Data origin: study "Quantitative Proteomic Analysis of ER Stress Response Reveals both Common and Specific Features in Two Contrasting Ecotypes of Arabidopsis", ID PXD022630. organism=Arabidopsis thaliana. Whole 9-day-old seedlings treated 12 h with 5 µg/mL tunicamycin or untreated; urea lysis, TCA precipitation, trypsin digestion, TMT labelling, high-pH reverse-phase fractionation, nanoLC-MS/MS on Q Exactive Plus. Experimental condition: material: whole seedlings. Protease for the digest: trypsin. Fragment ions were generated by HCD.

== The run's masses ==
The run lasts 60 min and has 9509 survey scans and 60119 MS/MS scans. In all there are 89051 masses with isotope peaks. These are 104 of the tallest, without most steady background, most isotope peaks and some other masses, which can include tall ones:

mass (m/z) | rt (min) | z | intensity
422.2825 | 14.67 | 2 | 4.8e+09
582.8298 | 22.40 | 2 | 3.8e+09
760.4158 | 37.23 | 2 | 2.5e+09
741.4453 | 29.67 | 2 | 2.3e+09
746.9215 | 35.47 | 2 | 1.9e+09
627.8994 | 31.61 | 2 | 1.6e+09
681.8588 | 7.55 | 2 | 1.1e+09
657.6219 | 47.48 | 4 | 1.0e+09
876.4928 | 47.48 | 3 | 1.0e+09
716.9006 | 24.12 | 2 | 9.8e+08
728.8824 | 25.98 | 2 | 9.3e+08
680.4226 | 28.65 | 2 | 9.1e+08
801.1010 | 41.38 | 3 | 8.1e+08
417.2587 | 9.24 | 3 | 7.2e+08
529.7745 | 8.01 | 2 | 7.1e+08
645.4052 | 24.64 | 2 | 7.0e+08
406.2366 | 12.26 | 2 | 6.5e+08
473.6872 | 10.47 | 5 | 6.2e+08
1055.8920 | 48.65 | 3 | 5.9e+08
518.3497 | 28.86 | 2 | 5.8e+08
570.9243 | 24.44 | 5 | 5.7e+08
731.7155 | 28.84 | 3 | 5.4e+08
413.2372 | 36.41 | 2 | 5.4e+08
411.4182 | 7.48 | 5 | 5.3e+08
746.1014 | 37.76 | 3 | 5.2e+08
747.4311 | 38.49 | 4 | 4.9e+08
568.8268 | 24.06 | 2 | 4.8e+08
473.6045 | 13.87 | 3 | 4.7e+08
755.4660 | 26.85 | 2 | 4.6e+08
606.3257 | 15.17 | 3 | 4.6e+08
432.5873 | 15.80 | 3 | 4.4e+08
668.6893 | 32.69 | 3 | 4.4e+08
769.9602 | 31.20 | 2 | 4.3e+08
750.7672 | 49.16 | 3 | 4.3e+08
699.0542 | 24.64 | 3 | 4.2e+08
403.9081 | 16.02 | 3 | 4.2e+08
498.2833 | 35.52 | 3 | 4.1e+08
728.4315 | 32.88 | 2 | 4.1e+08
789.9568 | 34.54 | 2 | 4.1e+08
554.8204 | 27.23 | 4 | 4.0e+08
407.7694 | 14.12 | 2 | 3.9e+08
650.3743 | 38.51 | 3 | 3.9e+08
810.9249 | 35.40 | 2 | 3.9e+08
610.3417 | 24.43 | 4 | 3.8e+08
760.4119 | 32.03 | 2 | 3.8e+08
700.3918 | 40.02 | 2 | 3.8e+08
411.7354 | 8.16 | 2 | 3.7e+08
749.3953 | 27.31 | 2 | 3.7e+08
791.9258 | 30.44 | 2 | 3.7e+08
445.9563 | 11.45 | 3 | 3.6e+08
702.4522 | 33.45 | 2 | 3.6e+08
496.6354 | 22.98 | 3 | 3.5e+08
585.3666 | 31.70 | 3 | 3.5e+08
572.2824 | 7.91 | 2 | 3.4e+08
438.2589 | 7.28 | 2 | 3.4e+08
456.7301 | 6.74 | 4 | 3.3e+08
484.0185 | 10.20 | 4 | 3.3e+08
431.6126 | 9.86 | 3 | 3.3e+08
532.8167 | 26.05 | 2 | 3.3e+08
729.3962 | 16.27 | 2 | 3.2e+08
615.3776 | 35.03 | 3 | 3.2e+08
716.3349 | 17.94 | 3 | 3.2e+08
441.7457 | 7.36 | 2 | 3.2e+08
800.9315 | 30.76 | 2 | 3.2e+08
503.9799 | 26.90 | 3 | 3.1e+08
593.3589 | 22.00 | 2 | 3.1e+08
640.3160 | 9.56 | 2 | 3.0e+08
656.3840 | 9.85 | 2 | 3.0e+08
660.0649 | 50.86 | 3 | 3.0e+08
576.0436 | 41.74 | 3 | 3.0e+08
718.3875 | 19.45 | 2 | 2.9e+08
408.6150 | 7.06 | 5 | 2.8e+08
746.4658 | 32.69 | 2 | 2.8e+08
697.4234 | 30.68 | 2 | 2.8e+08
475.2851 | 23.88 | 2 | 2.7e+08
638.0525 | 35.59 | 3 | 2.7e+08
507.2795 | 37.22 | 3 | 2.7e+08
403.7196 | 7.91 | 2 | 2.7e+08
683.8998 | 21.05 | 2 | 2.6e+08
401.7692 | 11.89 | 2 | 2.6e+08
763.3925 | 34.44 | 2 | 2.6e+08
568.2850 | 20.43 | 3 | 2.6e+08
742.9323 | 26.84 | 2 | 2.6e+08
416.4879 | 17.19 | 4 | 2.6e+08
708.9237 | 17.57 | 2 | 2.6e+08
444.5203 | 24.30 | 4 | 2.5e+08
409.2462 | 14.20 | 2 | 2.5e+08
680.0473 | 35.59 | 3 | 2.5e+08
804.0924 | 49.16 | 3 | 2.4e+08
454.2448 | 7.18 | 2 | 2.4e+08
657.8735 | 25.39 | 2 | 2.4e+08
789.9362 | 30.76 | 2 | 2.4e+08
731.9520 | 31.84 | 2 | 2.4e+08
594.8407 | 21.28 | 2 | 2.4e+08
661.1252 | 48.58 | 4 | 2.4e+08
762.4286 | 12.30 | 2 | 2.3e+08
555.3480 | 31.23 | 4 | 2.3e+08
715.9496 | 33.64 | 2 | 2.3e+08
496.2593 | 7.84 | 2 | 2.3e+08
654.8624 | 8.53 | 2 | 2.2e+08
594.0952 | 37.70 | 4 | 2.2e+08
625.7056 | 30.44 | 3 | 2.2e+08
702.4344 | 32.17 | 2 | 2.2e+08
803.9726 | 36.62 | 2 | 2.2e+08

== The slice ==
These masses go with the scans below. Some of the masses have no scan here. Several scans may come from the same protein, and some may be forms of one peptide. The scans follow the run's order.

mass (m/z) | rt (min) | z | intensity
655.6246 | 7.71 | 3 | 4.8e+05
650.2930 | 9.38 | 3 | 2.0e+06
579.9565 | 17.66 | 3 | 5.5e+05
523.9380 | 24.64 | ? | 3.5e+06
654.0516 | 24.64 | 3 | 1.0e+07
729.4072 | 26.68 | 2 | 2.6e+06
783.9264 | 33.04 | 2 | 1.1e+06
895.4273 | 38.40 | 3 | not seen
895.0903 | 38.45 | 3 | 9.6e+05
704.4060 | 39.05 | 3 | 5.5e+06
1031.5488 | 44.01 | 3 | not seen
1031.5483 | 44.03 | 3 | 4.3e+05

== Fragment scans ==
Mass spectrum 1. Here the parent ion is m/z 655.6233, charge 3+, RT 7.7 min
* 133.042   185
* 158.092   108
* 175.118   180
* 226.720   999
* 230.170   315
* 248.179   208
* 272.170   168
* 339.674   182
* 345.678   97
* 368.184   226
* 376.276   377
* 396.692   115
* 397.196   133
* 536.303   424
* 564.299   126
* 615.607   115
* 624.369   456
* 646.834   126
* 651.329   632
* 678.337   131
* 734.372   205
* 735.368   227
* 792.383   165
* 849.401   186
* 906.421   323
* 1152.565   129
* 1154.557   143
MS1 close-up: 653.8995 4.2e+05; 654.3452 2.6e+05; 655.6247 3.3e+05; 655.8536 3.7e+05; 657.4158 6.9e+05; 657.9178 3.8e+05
Proposed sequence: [+229.1629]-GYGGGGGGGGC[+57.0215]TM[+15.9949]DC[+57.0215]K[+229.1629] (0.99)
From: Glycine-rich protein (C24_LOCUS18769, A0A5S9XUH5)
Annotated peaks: Imm-C(cam) = 133.042; cleaved tag = 230.170; y1 = 376.276; y2 = 536.303; b4 = 564.299; y3 = 651.329; b6 = 678.337; y4-CH4SO = 734.372; b8 = 792.383; b9 = 849.401; b10 = 906.421

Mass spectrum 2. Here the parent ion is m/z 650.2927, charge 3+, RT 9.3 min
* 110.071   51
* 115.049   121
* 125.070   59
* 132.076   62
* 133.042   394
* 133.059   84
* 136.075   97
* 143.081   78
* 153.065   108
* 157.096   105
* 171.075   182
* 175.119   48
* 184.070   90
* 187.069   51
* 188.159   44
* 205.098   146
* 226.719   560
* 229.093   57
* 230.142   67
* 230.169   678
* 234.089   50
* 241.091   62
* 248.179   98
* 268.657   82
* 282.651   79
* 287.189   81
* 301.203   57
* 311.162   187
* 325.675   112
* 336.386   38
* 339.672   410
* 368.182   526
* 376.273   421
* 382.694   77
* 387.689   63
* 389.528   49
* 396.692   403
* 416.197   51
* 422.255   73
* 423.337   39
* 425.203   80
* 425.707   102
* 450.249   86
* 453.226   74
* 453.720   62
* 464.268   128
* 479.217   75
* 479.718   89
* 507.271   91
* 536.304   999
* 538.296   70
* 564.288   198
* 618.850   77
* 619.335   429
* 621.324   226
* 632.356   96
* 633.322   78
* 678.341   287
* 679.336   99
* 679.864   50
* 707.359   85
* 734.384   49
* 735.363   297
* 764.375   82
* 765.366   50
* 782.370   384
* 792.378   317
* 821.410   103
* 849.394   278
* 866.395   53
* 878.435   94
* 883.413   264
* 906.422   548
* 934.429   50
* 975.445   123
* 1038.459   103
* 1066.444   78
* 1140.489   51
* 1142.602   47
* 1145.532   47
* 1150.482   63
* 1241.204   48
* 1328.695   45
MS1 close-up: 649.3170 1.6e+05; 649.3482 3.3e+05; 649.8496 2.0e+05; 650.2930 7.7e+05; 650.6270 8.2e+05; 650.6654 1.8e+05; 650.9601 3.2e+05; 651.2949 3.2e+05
Relative to scan 1, the neutral mass is about 15.99 Da lighter. Shared peaks include that scan's b4, b6, b8, b9, b10, y1 and y2.
Proposed sequence: [+229.1629]-GYGGGGGGGGC[+57.0215]TMDC[+57.0215]K[+229.1629] (0.99)
From: Glycine-rich protein (C24_LOCUS18769, A0A5S9XUH5)
Annotated peaks: int GG = 115.049; Imm-C(cam) = 133.042; Imm-Y = 136.075; int GGGG = 229.093; cleaved tag = 230.169; y2²⁺ = 268.657; b1 = 287.189; y1 = 376.273; y4-H2O²⁺ = 382.694; a2 = 422.255; b2 = 450.249; b3 = 507.271; y2 = 536.304; b4 = 564.288; b5 = 621.324; y3-H2O = 633.322; b6 = 678.341; b6 13C = 679.336; a7 = 707.359; b7 = 735.363; y4-H2O = 764.375; y4-NH3 = 765.366; y4 = 782.370; b8 = 792.378; a9 = 821.410; b9 = 849.394; y5-NH3 = 866.395; a10 = 878.435; y5 = 883.413; b10 = 906.422; a11 = 1038.459; b11 = 1066.444; y8-NH3 = 1140.489

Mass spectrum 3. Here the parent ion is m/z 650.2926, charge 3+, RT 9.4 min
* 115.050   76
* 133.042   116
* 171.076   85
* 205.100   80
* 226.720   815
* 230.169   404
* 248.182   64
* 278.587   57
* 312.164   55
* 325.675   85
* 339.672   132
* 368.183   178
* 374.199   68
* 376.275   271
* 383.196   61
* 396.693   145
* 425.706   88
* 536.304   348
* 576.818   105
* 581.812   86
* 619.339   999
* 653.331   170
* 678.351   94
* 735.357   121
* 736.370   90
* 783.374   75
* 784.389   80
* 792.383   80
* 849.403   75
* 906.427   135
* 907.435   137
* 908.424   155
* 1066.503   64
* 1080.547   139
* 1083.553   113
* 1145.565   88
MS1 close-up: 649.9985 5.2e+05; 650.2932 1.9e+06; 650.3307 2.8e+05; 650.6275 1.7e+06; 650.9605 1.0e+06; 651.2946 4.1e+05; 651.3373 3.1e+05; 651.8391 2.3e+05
The same precursor as scan 2 and at about the same time. Recurring here: that scan's b7, b8, b9, b10, y1 and y2.
Proposed sequence: [+229.1629]-GYGGGGGGGGC[+57.0215]TMDC[+57.0215]K[+229.1629] (0.90)
From: Glycine-rich protein (C24_LOCUS18769, A0A5S9XUH5)
Annotated peaks: Imm-C(cam) = 133.042; cleaved tag = 230.169; y1 = 376.275; y2 = 536.304; b7 = 735.357; b7 13C = 736.370; b8 = 792.383; b9 = 849.403; b10 = 906.427; b10 13C = 907.435; b10 13C2 = 908.424

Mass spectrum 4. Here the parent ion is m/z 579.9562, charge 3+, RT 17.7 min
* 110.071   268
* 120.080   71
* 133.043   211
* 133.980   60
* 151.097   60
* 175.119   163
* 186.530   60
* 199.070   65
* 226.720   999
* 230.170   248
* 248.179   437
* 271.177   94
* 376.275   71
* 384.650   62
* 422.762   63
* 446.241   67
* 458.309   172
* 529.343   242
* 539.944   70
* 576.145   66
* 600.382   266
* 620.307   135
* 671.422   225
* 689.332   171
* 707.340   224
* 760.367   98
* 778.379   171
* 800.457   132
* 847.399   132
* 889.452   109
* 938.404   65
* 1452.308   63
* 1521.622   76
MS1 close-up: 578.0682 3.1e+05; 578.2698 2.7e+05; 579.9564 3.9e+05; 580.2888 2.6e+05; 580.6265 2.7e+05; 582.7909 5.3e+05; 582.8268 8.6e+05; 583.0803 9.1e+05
Proposed sequence: [+229.1629]-SESSSAC[+57.0215]EAAAGLIR (0.99)
From: phosphoglucomutase (alpha-D-glucose-1,6-bisphosphate-dependent) (AT9943_LOCUS2029, A0A7G2DSK9)
Annotated peaks: Imm-C(cam) = 133.043; y1 = 175.119; cleaved tag = 230.170; y2-NH3 = 271.177; b2 = 446.241; y4 = 458.309; y5 = 529.343; y6 = 600.382; b4 = 620.307; y7 = 671.422; b5-H2O = 689.332; b5 = 707.340; b6-H2O = 760.367; b6 = 778.379; y8 = 800.457; b7 = 938.404

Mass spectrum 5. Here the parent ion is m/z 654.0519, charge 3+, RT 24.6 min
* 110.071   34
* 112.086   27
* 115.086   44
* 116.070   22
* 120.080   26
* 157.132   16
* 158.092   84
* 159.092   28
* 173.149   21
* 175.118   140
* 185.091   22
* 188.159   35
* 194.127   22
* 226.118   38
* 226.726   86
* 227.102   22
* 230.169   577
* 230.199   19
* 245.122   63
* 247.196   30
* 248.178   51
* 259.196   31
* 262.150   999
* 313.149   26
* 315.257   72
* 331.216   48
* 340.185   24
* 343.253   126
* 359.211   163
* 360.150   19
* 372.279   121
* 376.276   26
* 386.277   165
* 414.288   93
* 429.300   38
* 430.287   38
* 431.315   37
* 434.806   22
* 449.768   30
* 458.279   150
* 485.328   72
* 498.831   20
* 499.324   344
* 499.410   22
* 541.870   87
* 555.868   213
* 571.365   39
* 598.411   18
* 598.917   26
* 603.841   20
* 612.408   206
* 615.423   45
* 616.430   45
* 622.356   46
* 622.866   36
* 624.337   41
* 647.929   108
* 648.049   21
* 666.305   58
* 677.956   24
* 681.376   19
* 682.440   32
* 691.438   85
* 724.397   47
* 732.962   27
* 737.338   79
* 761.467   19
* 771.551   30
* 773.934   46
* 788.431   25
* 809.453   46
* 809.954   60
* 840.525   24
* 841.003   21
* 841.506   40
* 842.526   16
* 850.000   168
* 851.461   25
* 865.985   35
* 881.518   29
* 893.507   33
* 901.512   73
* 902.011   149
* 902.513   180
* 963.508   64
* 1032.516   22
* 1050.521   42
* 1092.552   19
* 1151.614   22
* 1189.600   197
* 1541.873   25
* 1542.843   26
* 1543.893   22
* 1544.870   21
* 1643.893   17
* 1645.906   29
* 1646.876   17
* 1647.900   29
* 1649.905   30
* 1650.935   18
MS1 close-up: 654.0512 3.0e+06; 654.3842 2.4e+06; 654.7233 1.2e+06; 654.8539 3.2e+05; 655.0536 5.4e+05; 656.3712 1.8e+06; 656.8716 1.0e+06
Proposed sequence: [+229.1629]-LAK[+229.1629]PEILASTTDSR (0.99)
From: At1g44820 (At1g44820, Q9LPE9)
Annotated peaks: Imm-R-NH3 = 112.086; y1-NH3 = 158.092; y1 = 175.118; int PE = 227.102; cleaved tag = 230.169; y2-NH3 = 245.122; y2 = 262.150; a1 = 315.257; int PEI = 340.185; b1 = 343.253; y3-NH3 = 360.150; b3²⁺ = 386.277; b2 = 414.288; int AK[+229.1629] = 429.300; b4²⁺ = 434.806; b5²⁺ = 499.324; b6²⁺ = 555.868; b7²⁺ = 612.408; b8²⁺ = 647.929; precursor-H2O³⁺ = 648.049; y6 = 666.305; b9-H2O²⁺ = 682.440; b9²⁺ = 691.438; b10-H2O²⁺ = 732.962; y7 = 737.338; b3 = 771.551; y12²⁺ = 773.934; y13²⁺ = 809.453; y13²⁺ 13C = 809.954; b12-H2O²⁺ = 841.003; b12-H2O²⁺ 13C = 841.506; b12²⁺ = 850.000; b13²⁺ = 893.507; y9 = 963.508; y10 = 1092.552; y11 = 1189.600

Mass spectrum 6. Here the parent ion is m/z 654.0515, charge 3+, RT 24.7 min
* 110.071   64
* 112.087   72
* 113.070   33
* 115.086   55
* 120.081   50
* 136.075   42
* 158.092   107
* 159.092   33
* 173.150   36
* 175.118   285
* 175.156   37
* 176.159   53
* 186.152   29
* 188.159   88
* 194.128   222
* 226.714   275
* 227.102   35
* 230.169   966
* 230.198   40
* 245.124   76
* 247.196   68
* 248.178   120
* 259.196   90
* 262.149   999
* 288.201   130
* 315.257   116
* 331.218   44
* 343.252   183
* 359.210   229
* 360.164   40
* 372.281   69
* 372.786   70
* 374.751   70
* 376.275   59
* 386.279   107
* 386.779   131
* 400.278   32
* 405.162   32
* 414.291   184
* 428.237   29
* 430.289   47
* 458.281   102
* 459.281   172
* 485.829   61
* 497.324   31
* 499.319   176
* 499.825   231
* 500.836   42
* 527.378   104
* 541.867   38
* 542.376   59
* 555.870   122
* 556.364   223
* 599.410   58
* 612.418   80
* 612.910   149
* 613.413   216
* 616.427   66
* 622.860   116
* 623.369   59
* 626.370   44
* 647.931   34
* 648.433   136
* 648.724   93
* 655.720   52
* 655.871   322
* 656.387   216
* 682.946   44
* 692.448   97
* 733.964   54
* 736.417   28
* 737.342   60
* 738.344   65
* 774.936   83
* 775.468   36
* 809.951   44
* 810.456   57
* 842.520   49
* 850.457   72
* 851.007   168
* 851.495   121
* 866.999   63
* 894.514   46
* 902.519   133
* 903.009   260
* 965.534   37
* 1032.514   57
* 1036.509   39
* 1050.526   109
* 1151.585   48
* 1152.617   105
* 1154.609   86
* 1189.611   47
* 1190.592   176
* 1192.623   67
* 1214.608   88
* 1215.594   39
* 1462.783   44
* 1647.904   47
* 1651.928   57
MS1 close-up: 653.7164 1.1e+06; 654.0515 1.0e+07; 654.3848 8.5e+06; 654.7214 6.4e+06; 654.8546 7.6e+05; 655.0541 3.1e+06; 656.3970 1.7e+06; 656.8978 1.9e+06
Same precursor as scan 5 and at about the same time. The peaks in common include scan 5's b5²⁺, b6²⁺, b7²⁺, b8²⁺, y1, y2, y7 and y11.
Proposed sequence: [+229.1629]-LAK[+229.1629]PEILASTTDSR (0.99)
From: At1g44820 (At1g44820, Q9LPE9)
Annotated peaks: Imm-R-NH3 = 112.087; y1-NH3 = 158.092; y1-NH3 13C = 159.092; y1 = 175.118; cleaved tag = 230.169; y2-NH3 = 245.124; y2 = 262.149; a1 = 315.257; b1 = 343.252; b3²⁺ = 386.279; int STTD = 405.162; b2 = 414.291; b5²⁺ = 499.319; b6²⁺ = 555.870; b7²⁺ = 612.418; b8²⁺ = 647.931; b9-NH3²⁺ = 682.946; y7 = 737.342; y11 = 1189.611

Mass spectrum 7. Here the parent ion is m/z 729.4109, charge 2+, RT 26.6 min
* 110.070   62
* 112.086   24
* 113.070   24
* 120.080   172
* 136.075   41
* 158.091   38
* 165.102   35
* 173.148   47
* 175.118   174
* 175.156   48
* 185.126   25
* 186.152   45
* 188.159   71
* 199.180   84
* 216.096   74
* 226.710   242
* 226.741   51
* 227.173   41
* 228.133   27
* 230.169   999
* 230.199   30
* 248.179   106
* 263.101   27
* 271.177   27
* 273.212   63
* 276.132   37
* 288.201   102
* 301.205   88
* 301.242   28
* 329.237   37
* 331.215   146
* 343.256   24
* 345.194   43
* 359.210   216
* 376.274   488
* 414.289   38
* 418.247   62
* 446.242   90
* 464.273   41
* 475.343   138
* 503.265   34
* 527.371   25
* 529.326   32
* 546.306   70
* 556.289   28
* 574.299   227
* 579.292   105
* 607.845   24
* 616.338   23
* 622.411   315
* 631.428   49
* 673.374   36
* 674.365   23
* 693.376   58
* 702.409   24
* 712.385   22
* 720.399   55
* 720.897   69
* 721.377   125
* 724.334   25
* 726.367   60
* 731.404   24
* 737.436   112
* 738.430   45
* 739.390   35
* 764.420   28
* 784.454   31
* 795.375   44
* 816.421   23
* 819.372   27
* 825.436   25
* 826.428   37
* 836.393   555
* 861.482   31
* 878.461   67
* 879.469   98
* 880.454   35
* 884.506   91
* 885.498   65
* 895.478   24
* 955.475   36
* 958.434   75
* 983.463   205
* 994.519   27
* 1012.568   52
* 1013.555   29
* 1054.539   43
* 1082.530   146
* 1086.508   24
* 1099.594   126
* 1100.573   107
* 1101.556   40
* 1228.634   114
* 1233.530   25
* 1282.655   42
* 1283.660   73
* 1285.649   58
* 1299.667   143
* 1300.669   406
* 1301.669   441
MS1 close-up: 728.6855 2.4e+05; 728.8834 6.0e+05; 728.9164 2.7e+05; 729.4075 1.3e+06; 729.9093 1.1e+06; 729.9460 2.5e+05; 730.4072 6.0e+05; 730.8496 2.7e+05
Proposed sequence: [+229.1629]-ESQFDFVK[+229.1629] (0.90)
From: At1g44820 (At1g44820, Q9LPE9)
Annotated peaks: Imm-F = 120.080; cleaved tag = 230.169; a1 = 331.215; b1 = 359.210; y1 = 376.274; a2 = 418.247; b2 = 446.242; y2 = 475.343; a3 = 546.306; b3-H2O = 556.289; b3 = 574.299; y3 = 622.411; a4 = 693.376; precursor-H2O²⁺ = 720.399; precursor-NH3²⁺ = 720.897; b4 = 721.377; y4 = 737.436; y4 13C = 738.430; b5-NH3 = 819.372; b5 = 836.393; y5 = 884.506; y5 13C = 885.498; a6 = 955.475; b6 = 983.463; y6 = 1012.568; y6 13C = 1013.555; a7 = 1054.539; b7 = 1082.530; y7 = 1099.594

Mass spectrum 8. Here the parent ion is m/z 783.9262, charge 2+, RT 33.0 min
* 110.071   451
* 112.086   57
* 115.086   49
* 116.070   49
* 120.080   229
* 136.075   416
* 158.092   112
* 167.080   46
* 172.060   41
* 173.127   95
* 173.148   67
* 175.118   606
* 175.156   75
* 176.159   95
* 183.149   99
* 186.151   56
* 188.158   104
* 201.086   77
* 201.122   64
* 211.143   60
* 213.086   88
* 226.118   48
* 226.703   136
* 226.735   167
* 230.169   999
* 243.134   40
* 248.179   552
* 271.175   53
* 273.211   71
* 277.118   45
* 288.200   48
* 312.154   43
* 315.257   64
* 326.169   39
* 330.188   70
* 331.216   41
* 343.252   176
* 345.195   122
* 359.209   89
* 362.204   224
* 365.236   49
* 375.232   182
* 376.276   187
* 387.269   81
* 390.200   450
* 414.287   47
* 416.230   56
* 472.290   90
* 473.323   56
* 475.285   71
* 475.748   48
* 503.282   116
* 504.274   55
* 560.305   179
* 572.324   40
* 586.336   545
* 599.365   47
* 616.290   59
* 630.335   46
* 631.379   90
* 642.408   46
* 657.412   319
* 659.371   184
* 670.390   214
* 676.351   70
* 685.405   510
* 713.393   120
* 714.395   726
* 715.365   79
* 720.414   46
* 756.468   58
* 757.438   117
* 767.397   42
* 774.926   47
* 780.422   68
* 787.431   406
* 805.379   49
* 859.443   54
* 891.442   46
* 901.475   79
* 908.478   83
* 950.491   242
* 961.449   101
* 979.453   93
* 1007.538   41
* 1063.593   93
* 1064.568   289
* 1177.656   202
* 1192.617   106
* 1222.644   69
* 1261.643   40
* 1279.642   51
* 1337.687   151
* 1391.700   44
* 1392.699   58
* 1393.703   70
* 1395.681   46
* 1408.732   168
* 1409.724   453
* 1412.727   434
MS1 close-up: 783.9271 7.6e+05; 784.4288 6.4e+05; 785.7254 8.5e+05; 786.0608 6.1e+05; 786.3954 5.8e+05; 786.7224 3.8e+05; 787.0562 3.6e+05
Proposed sequence: [+229.1629]-C[+57.0215]IGVQYLESIR (0.99)
From: At1g44820 (At1g44820, Q9LPE9)
Annotated peaks: Imm-R-NH3 = 112.086; Imm-Y = 136.075; y1-NH3 = 158.092; y1 = 175.118; cleaved tag = 230.169; y2-NH3 = 271.175; y2 = 288.200; a1 = 362.204; y3 = 375.232; b1 = 390.200; a2 = 475.285; b2 = 503.282; y4 = 504.274; b3 = 560.305; a4 = 631.379; b4 = 659.371; precursor-H2O²⁺ = 774.926; y6 = 780.422; b5 = 787.431; y7-NH3 = 891.442; y7 = 908.478; b6 = 950.491; y8 = 1007.538; y9 = 1064.568; y10 = 1177.656; b8 = 1192.617; b9-H2O = 1261.643; b9 = 1279.642

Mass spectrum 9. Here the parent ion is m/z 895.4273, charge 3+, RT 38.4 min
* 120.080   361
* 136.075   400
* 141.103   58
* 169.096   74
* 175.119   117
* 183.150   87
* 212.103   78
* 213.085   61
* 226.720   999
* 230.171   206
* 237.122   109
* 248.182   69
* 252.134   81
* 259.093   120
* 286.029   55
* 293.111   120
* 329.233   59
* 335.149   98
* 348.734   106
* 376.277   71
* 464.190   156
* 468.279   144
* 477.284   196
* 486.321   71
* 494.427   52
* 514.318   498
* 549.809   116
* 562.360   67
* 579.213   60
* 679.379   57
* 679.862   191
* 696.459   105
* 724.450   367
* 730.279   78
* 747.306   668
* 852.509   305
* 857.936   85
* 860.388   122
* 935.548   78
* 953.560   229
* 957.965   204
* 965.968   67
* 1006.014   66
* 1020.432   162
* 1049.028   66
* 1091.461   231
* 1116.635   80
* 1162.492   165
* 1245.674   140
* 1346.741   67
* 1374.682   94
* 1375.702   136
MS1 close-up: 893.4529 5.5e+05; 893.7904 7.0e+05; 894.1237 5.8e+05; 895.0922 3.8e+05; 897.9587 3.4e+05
Proposed sequence: [+229.1629]-VGQPIQTYEEFAAC[+57.0215]LPADEC[+57.0215]R isolated at M+1 (0.99)
From: Actin-depolymerizing factor 1 (ADF1, Q39250)
Annotated peaks: Imm-F = 120.080; Imm-Y = 136.075; int PA-CO = 141.103; int PA = 169.096; y1 = 175.119; cleaved tag = 230.171; int EE = 259.093; int YE = 293.111; b1 = 329.233; y2 = 335.149; y3 = 464.190; a3 = 486.321; b3 = 514.318; y4 = 579.213; a5 = 696.459; b5 = 724.450; y6-NH3 = 730.279; y6 = 747.306; b6 = 852.509; y7 = 860.388; b7-H2O = 935.548; b7 = 953.560; y8 = 1020.432; y9 = 1091.461; b8 = 1116.635; y10 = 1162.492; b9 = 1245.674; b10 = 1374.682; b10 13C = 1375.702

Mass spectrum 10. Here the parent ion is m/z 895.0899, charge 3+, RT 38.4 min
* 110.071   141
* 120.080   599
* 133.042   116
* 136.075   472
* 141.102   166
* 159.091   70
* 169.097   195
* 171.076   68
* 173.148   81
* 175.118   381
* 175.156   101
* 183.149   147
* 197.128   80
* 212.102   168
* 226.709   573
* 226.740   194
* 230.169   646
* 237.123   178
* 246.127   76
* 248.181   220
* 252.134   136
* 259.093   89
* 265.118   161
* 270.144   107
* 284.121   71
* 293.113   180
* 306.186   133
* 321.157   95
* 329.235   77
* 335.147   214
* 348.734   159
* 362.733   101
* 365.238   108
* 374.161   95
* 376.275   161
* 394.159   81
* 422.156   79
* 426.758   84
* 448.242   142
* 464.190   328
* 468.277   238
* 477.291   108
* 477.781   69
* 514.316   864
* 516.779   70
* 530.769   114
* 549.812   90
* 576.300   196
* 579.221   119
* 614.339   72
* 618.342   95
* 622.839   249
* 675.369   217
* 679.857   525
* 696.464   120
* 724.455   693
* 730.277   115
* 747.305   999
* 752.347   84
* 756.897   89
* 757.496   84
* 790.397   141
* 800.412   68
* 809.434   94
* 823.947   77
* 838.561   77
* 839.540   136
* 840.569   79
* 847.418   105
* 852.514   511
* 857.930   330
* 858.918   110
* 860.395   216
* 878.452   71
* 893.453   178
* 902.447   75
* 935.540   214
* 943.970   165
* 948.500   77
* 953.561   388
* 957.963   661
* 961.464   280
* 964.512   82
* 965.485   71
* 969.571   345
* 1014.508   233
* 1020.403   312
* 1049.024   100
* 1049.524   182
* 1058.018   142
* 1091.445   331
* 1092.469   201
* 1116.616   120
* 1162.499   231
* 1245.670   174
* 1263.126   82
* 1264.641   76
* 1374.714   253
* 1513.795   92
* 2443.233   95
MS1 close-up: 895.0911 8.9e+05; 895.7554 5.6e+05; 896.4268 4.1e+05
Proposed sequence: [+229.1629]-VGQPIQTYEEFAAC[+57.0215]LPADEC[+57.0215]R (0.99)
From: Actin-depolymerizing factor 1 (ADF1, Q39250)
Annotated peaks: Imm-F = 120.080; Imm-C(cam) = 133.042; Imm-Y = 136.075; y1 = 175.118; cleaved tag = 230.169; int PAD = 284.121; b1 = 329.235; y2 = 335.147; y6²⁺ = 374.161; int TYE = 394.159; int YEE = 422.156; y3 = 464.190; b3 = 514.316; y4 = 579.221; a5 = 696.464; b5 = 724.455; y6-NH3 = 730.277; y6 = 747.305; b6 = 852.514; y7 = 860.395; b7-H2O = 935.540; b7 = 953.561; y8 = 1020.403; y9 = 1091.445; b8 = 1116.616; y10 = 1162.499; b9 = 1245.670; b10 = 1374.714

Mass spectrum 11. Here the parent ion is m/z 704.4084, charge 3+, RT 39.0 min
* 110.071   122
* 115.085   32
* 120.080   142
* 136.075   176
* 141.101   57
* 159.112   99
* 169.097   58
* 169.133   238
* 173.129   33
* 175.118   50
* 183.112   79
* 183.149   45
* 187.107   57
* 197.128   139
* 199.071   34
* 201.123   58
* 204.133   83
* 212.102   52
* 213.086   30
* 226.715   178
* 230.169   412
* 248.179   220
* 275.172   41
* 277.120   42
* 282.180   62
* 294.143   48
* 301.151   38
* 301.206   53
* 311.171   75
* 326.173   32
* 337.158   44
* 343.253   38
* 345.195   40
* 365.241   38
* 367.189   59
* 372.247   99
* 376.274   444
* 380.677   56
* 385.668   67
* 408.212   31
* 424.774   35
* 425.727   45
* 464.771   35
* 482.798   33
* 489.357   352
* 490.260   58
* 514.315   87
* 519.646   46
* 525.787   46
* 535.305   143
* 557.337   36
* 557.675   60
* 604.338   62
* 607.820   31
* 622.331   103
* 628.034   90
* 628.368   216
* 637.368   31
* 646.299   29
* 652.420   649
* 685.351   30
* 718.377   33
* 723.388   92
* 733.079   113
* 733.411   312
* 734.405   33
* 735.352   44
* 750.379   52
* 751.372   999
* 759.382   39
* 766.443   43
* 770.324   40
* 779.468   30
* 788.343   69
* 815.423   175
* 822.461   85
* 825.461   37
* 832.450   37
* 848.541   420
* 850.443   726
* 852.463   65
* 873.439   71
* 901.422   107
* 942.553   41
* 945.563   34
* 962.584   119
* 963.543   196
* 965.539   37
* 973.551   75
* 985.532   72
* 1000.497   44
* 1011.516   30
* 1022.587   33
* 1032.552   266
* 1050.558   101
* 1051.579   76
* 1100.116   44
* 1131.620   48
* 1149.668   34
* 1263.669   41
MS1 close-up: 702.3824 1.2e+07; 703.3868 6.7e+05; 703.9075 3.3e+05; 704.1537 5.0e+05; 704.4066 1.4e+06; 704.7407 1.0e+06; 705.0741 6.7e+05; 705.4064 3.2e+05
Proposed sequence: [+229.1629]-AAYSEVISVNPVYLK[+229.1629] (0.99)
From: At1g44820 (At1g44820, Q9LPE9)
Annotated peaks: Imm-Y = 136.075; int SV-CO = 159.112; int SV-H2O = 169.097; int PV-CO = 169.133; int IS-CO = 173.129; int IS-H2O = 183.112; int SV = 187.107; int PV = 197.128; int IS = 201.123; int NP = 212.102; cleaved tag = 230.169; int SVN = 301.151; b1 = 301.206; int VNP = 311.171; b2 = 372.247; y1 = 376.274; y5²⁺ = 424.774; y2 = 489.357; b3 = 535.305; y14³⁺ = 604.338; b4 = 622.331; y3 = 652.420; a5 = 723.388; b5 = 751.372; a6 = 822.461; y5 = 848.541; b6 = 850.443; y6-NH3 = 945.563; y6 = 962.584; b7 = 963.543; b8-H2O = 1032.552; b8 = 1050.558; b8 13C = 1051.579; b9-H2O = 1131.620; b10 = 1263.669

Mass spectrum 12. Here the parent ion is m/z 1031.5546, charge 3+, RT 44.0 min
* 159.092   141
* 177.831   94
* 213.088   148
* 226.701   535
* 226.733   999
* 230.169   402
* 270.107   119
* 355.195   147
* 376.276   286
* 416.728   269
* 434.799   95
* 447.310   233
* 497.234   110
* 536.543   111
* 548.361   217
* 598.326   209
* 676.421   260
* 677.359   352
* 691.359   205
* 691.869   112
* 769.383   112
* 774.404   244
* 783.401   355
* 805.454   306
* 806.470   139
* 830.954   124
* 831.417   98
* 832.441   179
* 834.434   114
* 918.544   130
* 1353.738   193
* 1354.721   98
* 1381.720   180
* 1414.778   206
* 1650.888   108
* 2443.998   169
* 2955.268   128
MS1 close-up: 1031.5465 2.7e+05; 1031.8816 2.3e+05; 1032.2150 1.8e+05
Proposed sequence: [+229.1629]-SFRPDLYSWPSLPDGINIEQTAK[+229.1629] (0.90)
From: phosphoglucomutase (alpha-D-glucose-1,6-bisphosphate-dependent) (AT9943_LOCUS2029, A0A7G2DSK9)
Annotated peaks: Imm-W = 159.092; int PD = 213.088; cleaved tag = 230.169; int PDG = 270.107; y1 = 376.276; b5²⁺ = 416.728; y2 = 447.310; int PDGIN = 497.234; y3 = 548.361; b8²⁺ = 598.326; y4 = 676.421; b9²⁺ = 691.359; b9²⁺ 13C = 691.869; b11-H2O²⁺ = 774.404; b11²⁺ = 783.401; y5 = 805.454; y5 13C = 806.470; b12-NH3²⁺ = 831.417; b5 = 832.441; y6 = 918.544; b9 = 1381.720; y11 = 1414.778

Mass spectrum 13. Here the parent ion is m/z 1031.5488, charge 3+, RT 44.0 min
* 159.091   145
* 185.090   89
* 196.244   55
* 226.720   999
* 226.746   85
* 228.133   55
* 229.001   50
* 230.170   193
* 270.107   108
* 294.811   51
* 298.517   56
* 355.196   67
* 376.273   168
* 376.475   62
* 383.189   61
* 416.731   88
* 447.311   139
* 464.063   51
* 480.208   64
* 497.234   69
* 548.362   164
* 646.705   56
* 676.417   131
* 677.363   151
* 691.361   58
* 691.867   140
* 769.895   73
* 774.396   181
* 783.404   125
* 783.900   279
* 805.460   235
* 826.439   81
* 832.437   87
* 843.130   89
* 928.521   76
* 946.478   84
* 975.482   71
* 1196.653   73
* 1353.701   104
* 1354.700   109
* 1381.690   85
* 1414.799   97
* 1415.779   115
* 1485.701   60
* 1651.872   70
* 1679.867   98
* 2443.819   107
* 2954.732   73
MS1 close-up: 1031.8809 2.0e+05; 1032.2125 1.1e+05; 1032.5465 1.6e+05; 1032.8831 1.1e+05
Same precursor as scan 12 and at about the same time. The peaks in common include that scan's b9²⁺, b11²⁺, y1, y2, y3, y4, y5 and y11.
Proposed sequence: [+229.1629]-SFRPDLYSWPSLPDGINIEQTAK[+229.1629] (0.90)
From: phosphoglucomutase (alpha-D-glucose-1,6-bisphosphate-dependent) (AT9943_LOCUS2029, A0A7G2DSK9)
Annotated peaks: Imm-W = 159.091; cleaved tag = 230.170; int PDG = 270.107; y1 = 376.273; int LPDG = 383.189; b5²⁺ = 416.731; y2 = 447.311; int PDGIN = 497.234; y3 = 548.362; y4 = 676.417; b9²⁺ = 691.361; b11-H2O²⁺ = 774.396; b11²⁺ = 783.404; y5 = 805.460; b5 = 832.437; b6-NH3 = 928.521; a9 = 1353.701; a9 13C = 1354.700; b9 = 1381.690; y11 = 1414.799; y11 13C = 1415.779

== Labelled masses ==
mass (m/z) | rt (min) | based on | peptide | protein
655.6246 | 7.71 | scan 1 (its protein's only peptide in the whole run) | [+229.1629]-GYGGGGGGGGC[+57.0215]TM[+15.9949]DC[+57.0215]K[+229.1629] | Glycine-rich protein (A0A5S9XUH5) (rests on one peptide)
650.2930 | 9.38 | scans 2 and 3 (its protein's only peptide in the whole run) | [+229.1629]-GYGGGGGGGGC[+57.0215]TMDC[+57.0215]K[+229.1629] | Glycine-rich protein (A0A5S9XUH5) (rests on one peptide)
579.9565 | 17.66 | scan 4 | [+229.1629]-SESSSAC[+57.0215]EAAAGLIR | phosphoglucomutase (alpha-D-glucose-1,6-bisphosphate-dependent) (A0A7G2DSK9)
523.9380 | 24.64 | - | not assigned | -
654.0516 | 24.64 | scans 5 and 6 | [+229.1629]-LAK[+229.1629]PEILASTTDSR | At1g44820 (Q9LPE9)
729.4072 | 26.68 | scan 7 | [+229.1629]-ESQFDFVK[+229.1629] | At1g44820 (Q9LPE9)
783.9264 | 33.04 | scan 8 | [+229.1629]-C[+57.0215]IGVQYLESIR | At1g44820 (Q9LPE9)
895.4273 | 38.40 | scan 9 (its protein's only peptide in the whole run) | [+229.1629]-VGQPIQTYEEFAAC[+57.0215]LPADEC[+57.0215]R isolated at M+1 | ADF1 (rests on one peptide)
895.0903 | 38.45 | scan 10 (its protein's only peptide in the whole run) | [+229.1629]-VGQPIQTYEEFAAC[+57.0215]LPADEC[+57.0215]R | ADF1 (rests on one peptide)
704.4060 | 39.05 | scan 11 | [+229.1629]-AAYSEVISVNPVYLK[+229.1629] | At1g44820 (Q9LPE9)
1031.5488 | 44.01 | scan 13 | [+229.1629]-SFRPDLYSWPSLPDGINIEQTAK[+229.1629] | phosphoglucomutase (alpha-D-glucose-1,6-bisphosphate-dependent) (A0A7G2DSK9)
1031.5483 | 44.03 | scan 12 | [+229.1629]-SFRPDLYSWPSLPDGINIEQTAK[+229.1629] | phosphoglucomutase (alpha-D-glucose-1,6-bisphosphate-dependent) (A0A7G2DSK9)

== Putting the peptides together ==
- Scans 4, 12 and 13: 2 peptides of phosphoglucomutase (alpha-D-glucose-1,6-bisphosphate-dependent) (AT9943_LOCUS2029, A0A7G2DSK9). These scans cover residues 158-172 and 333-355 of its 1433 residues.
- Scans 5, 6, 7, 8 and 11: 4 peptides of At1g44820 (At1g44820, Q9LPE9). These scans cover residues 133-143, 248-255, 259-273 and 366-379 of its 438 residues.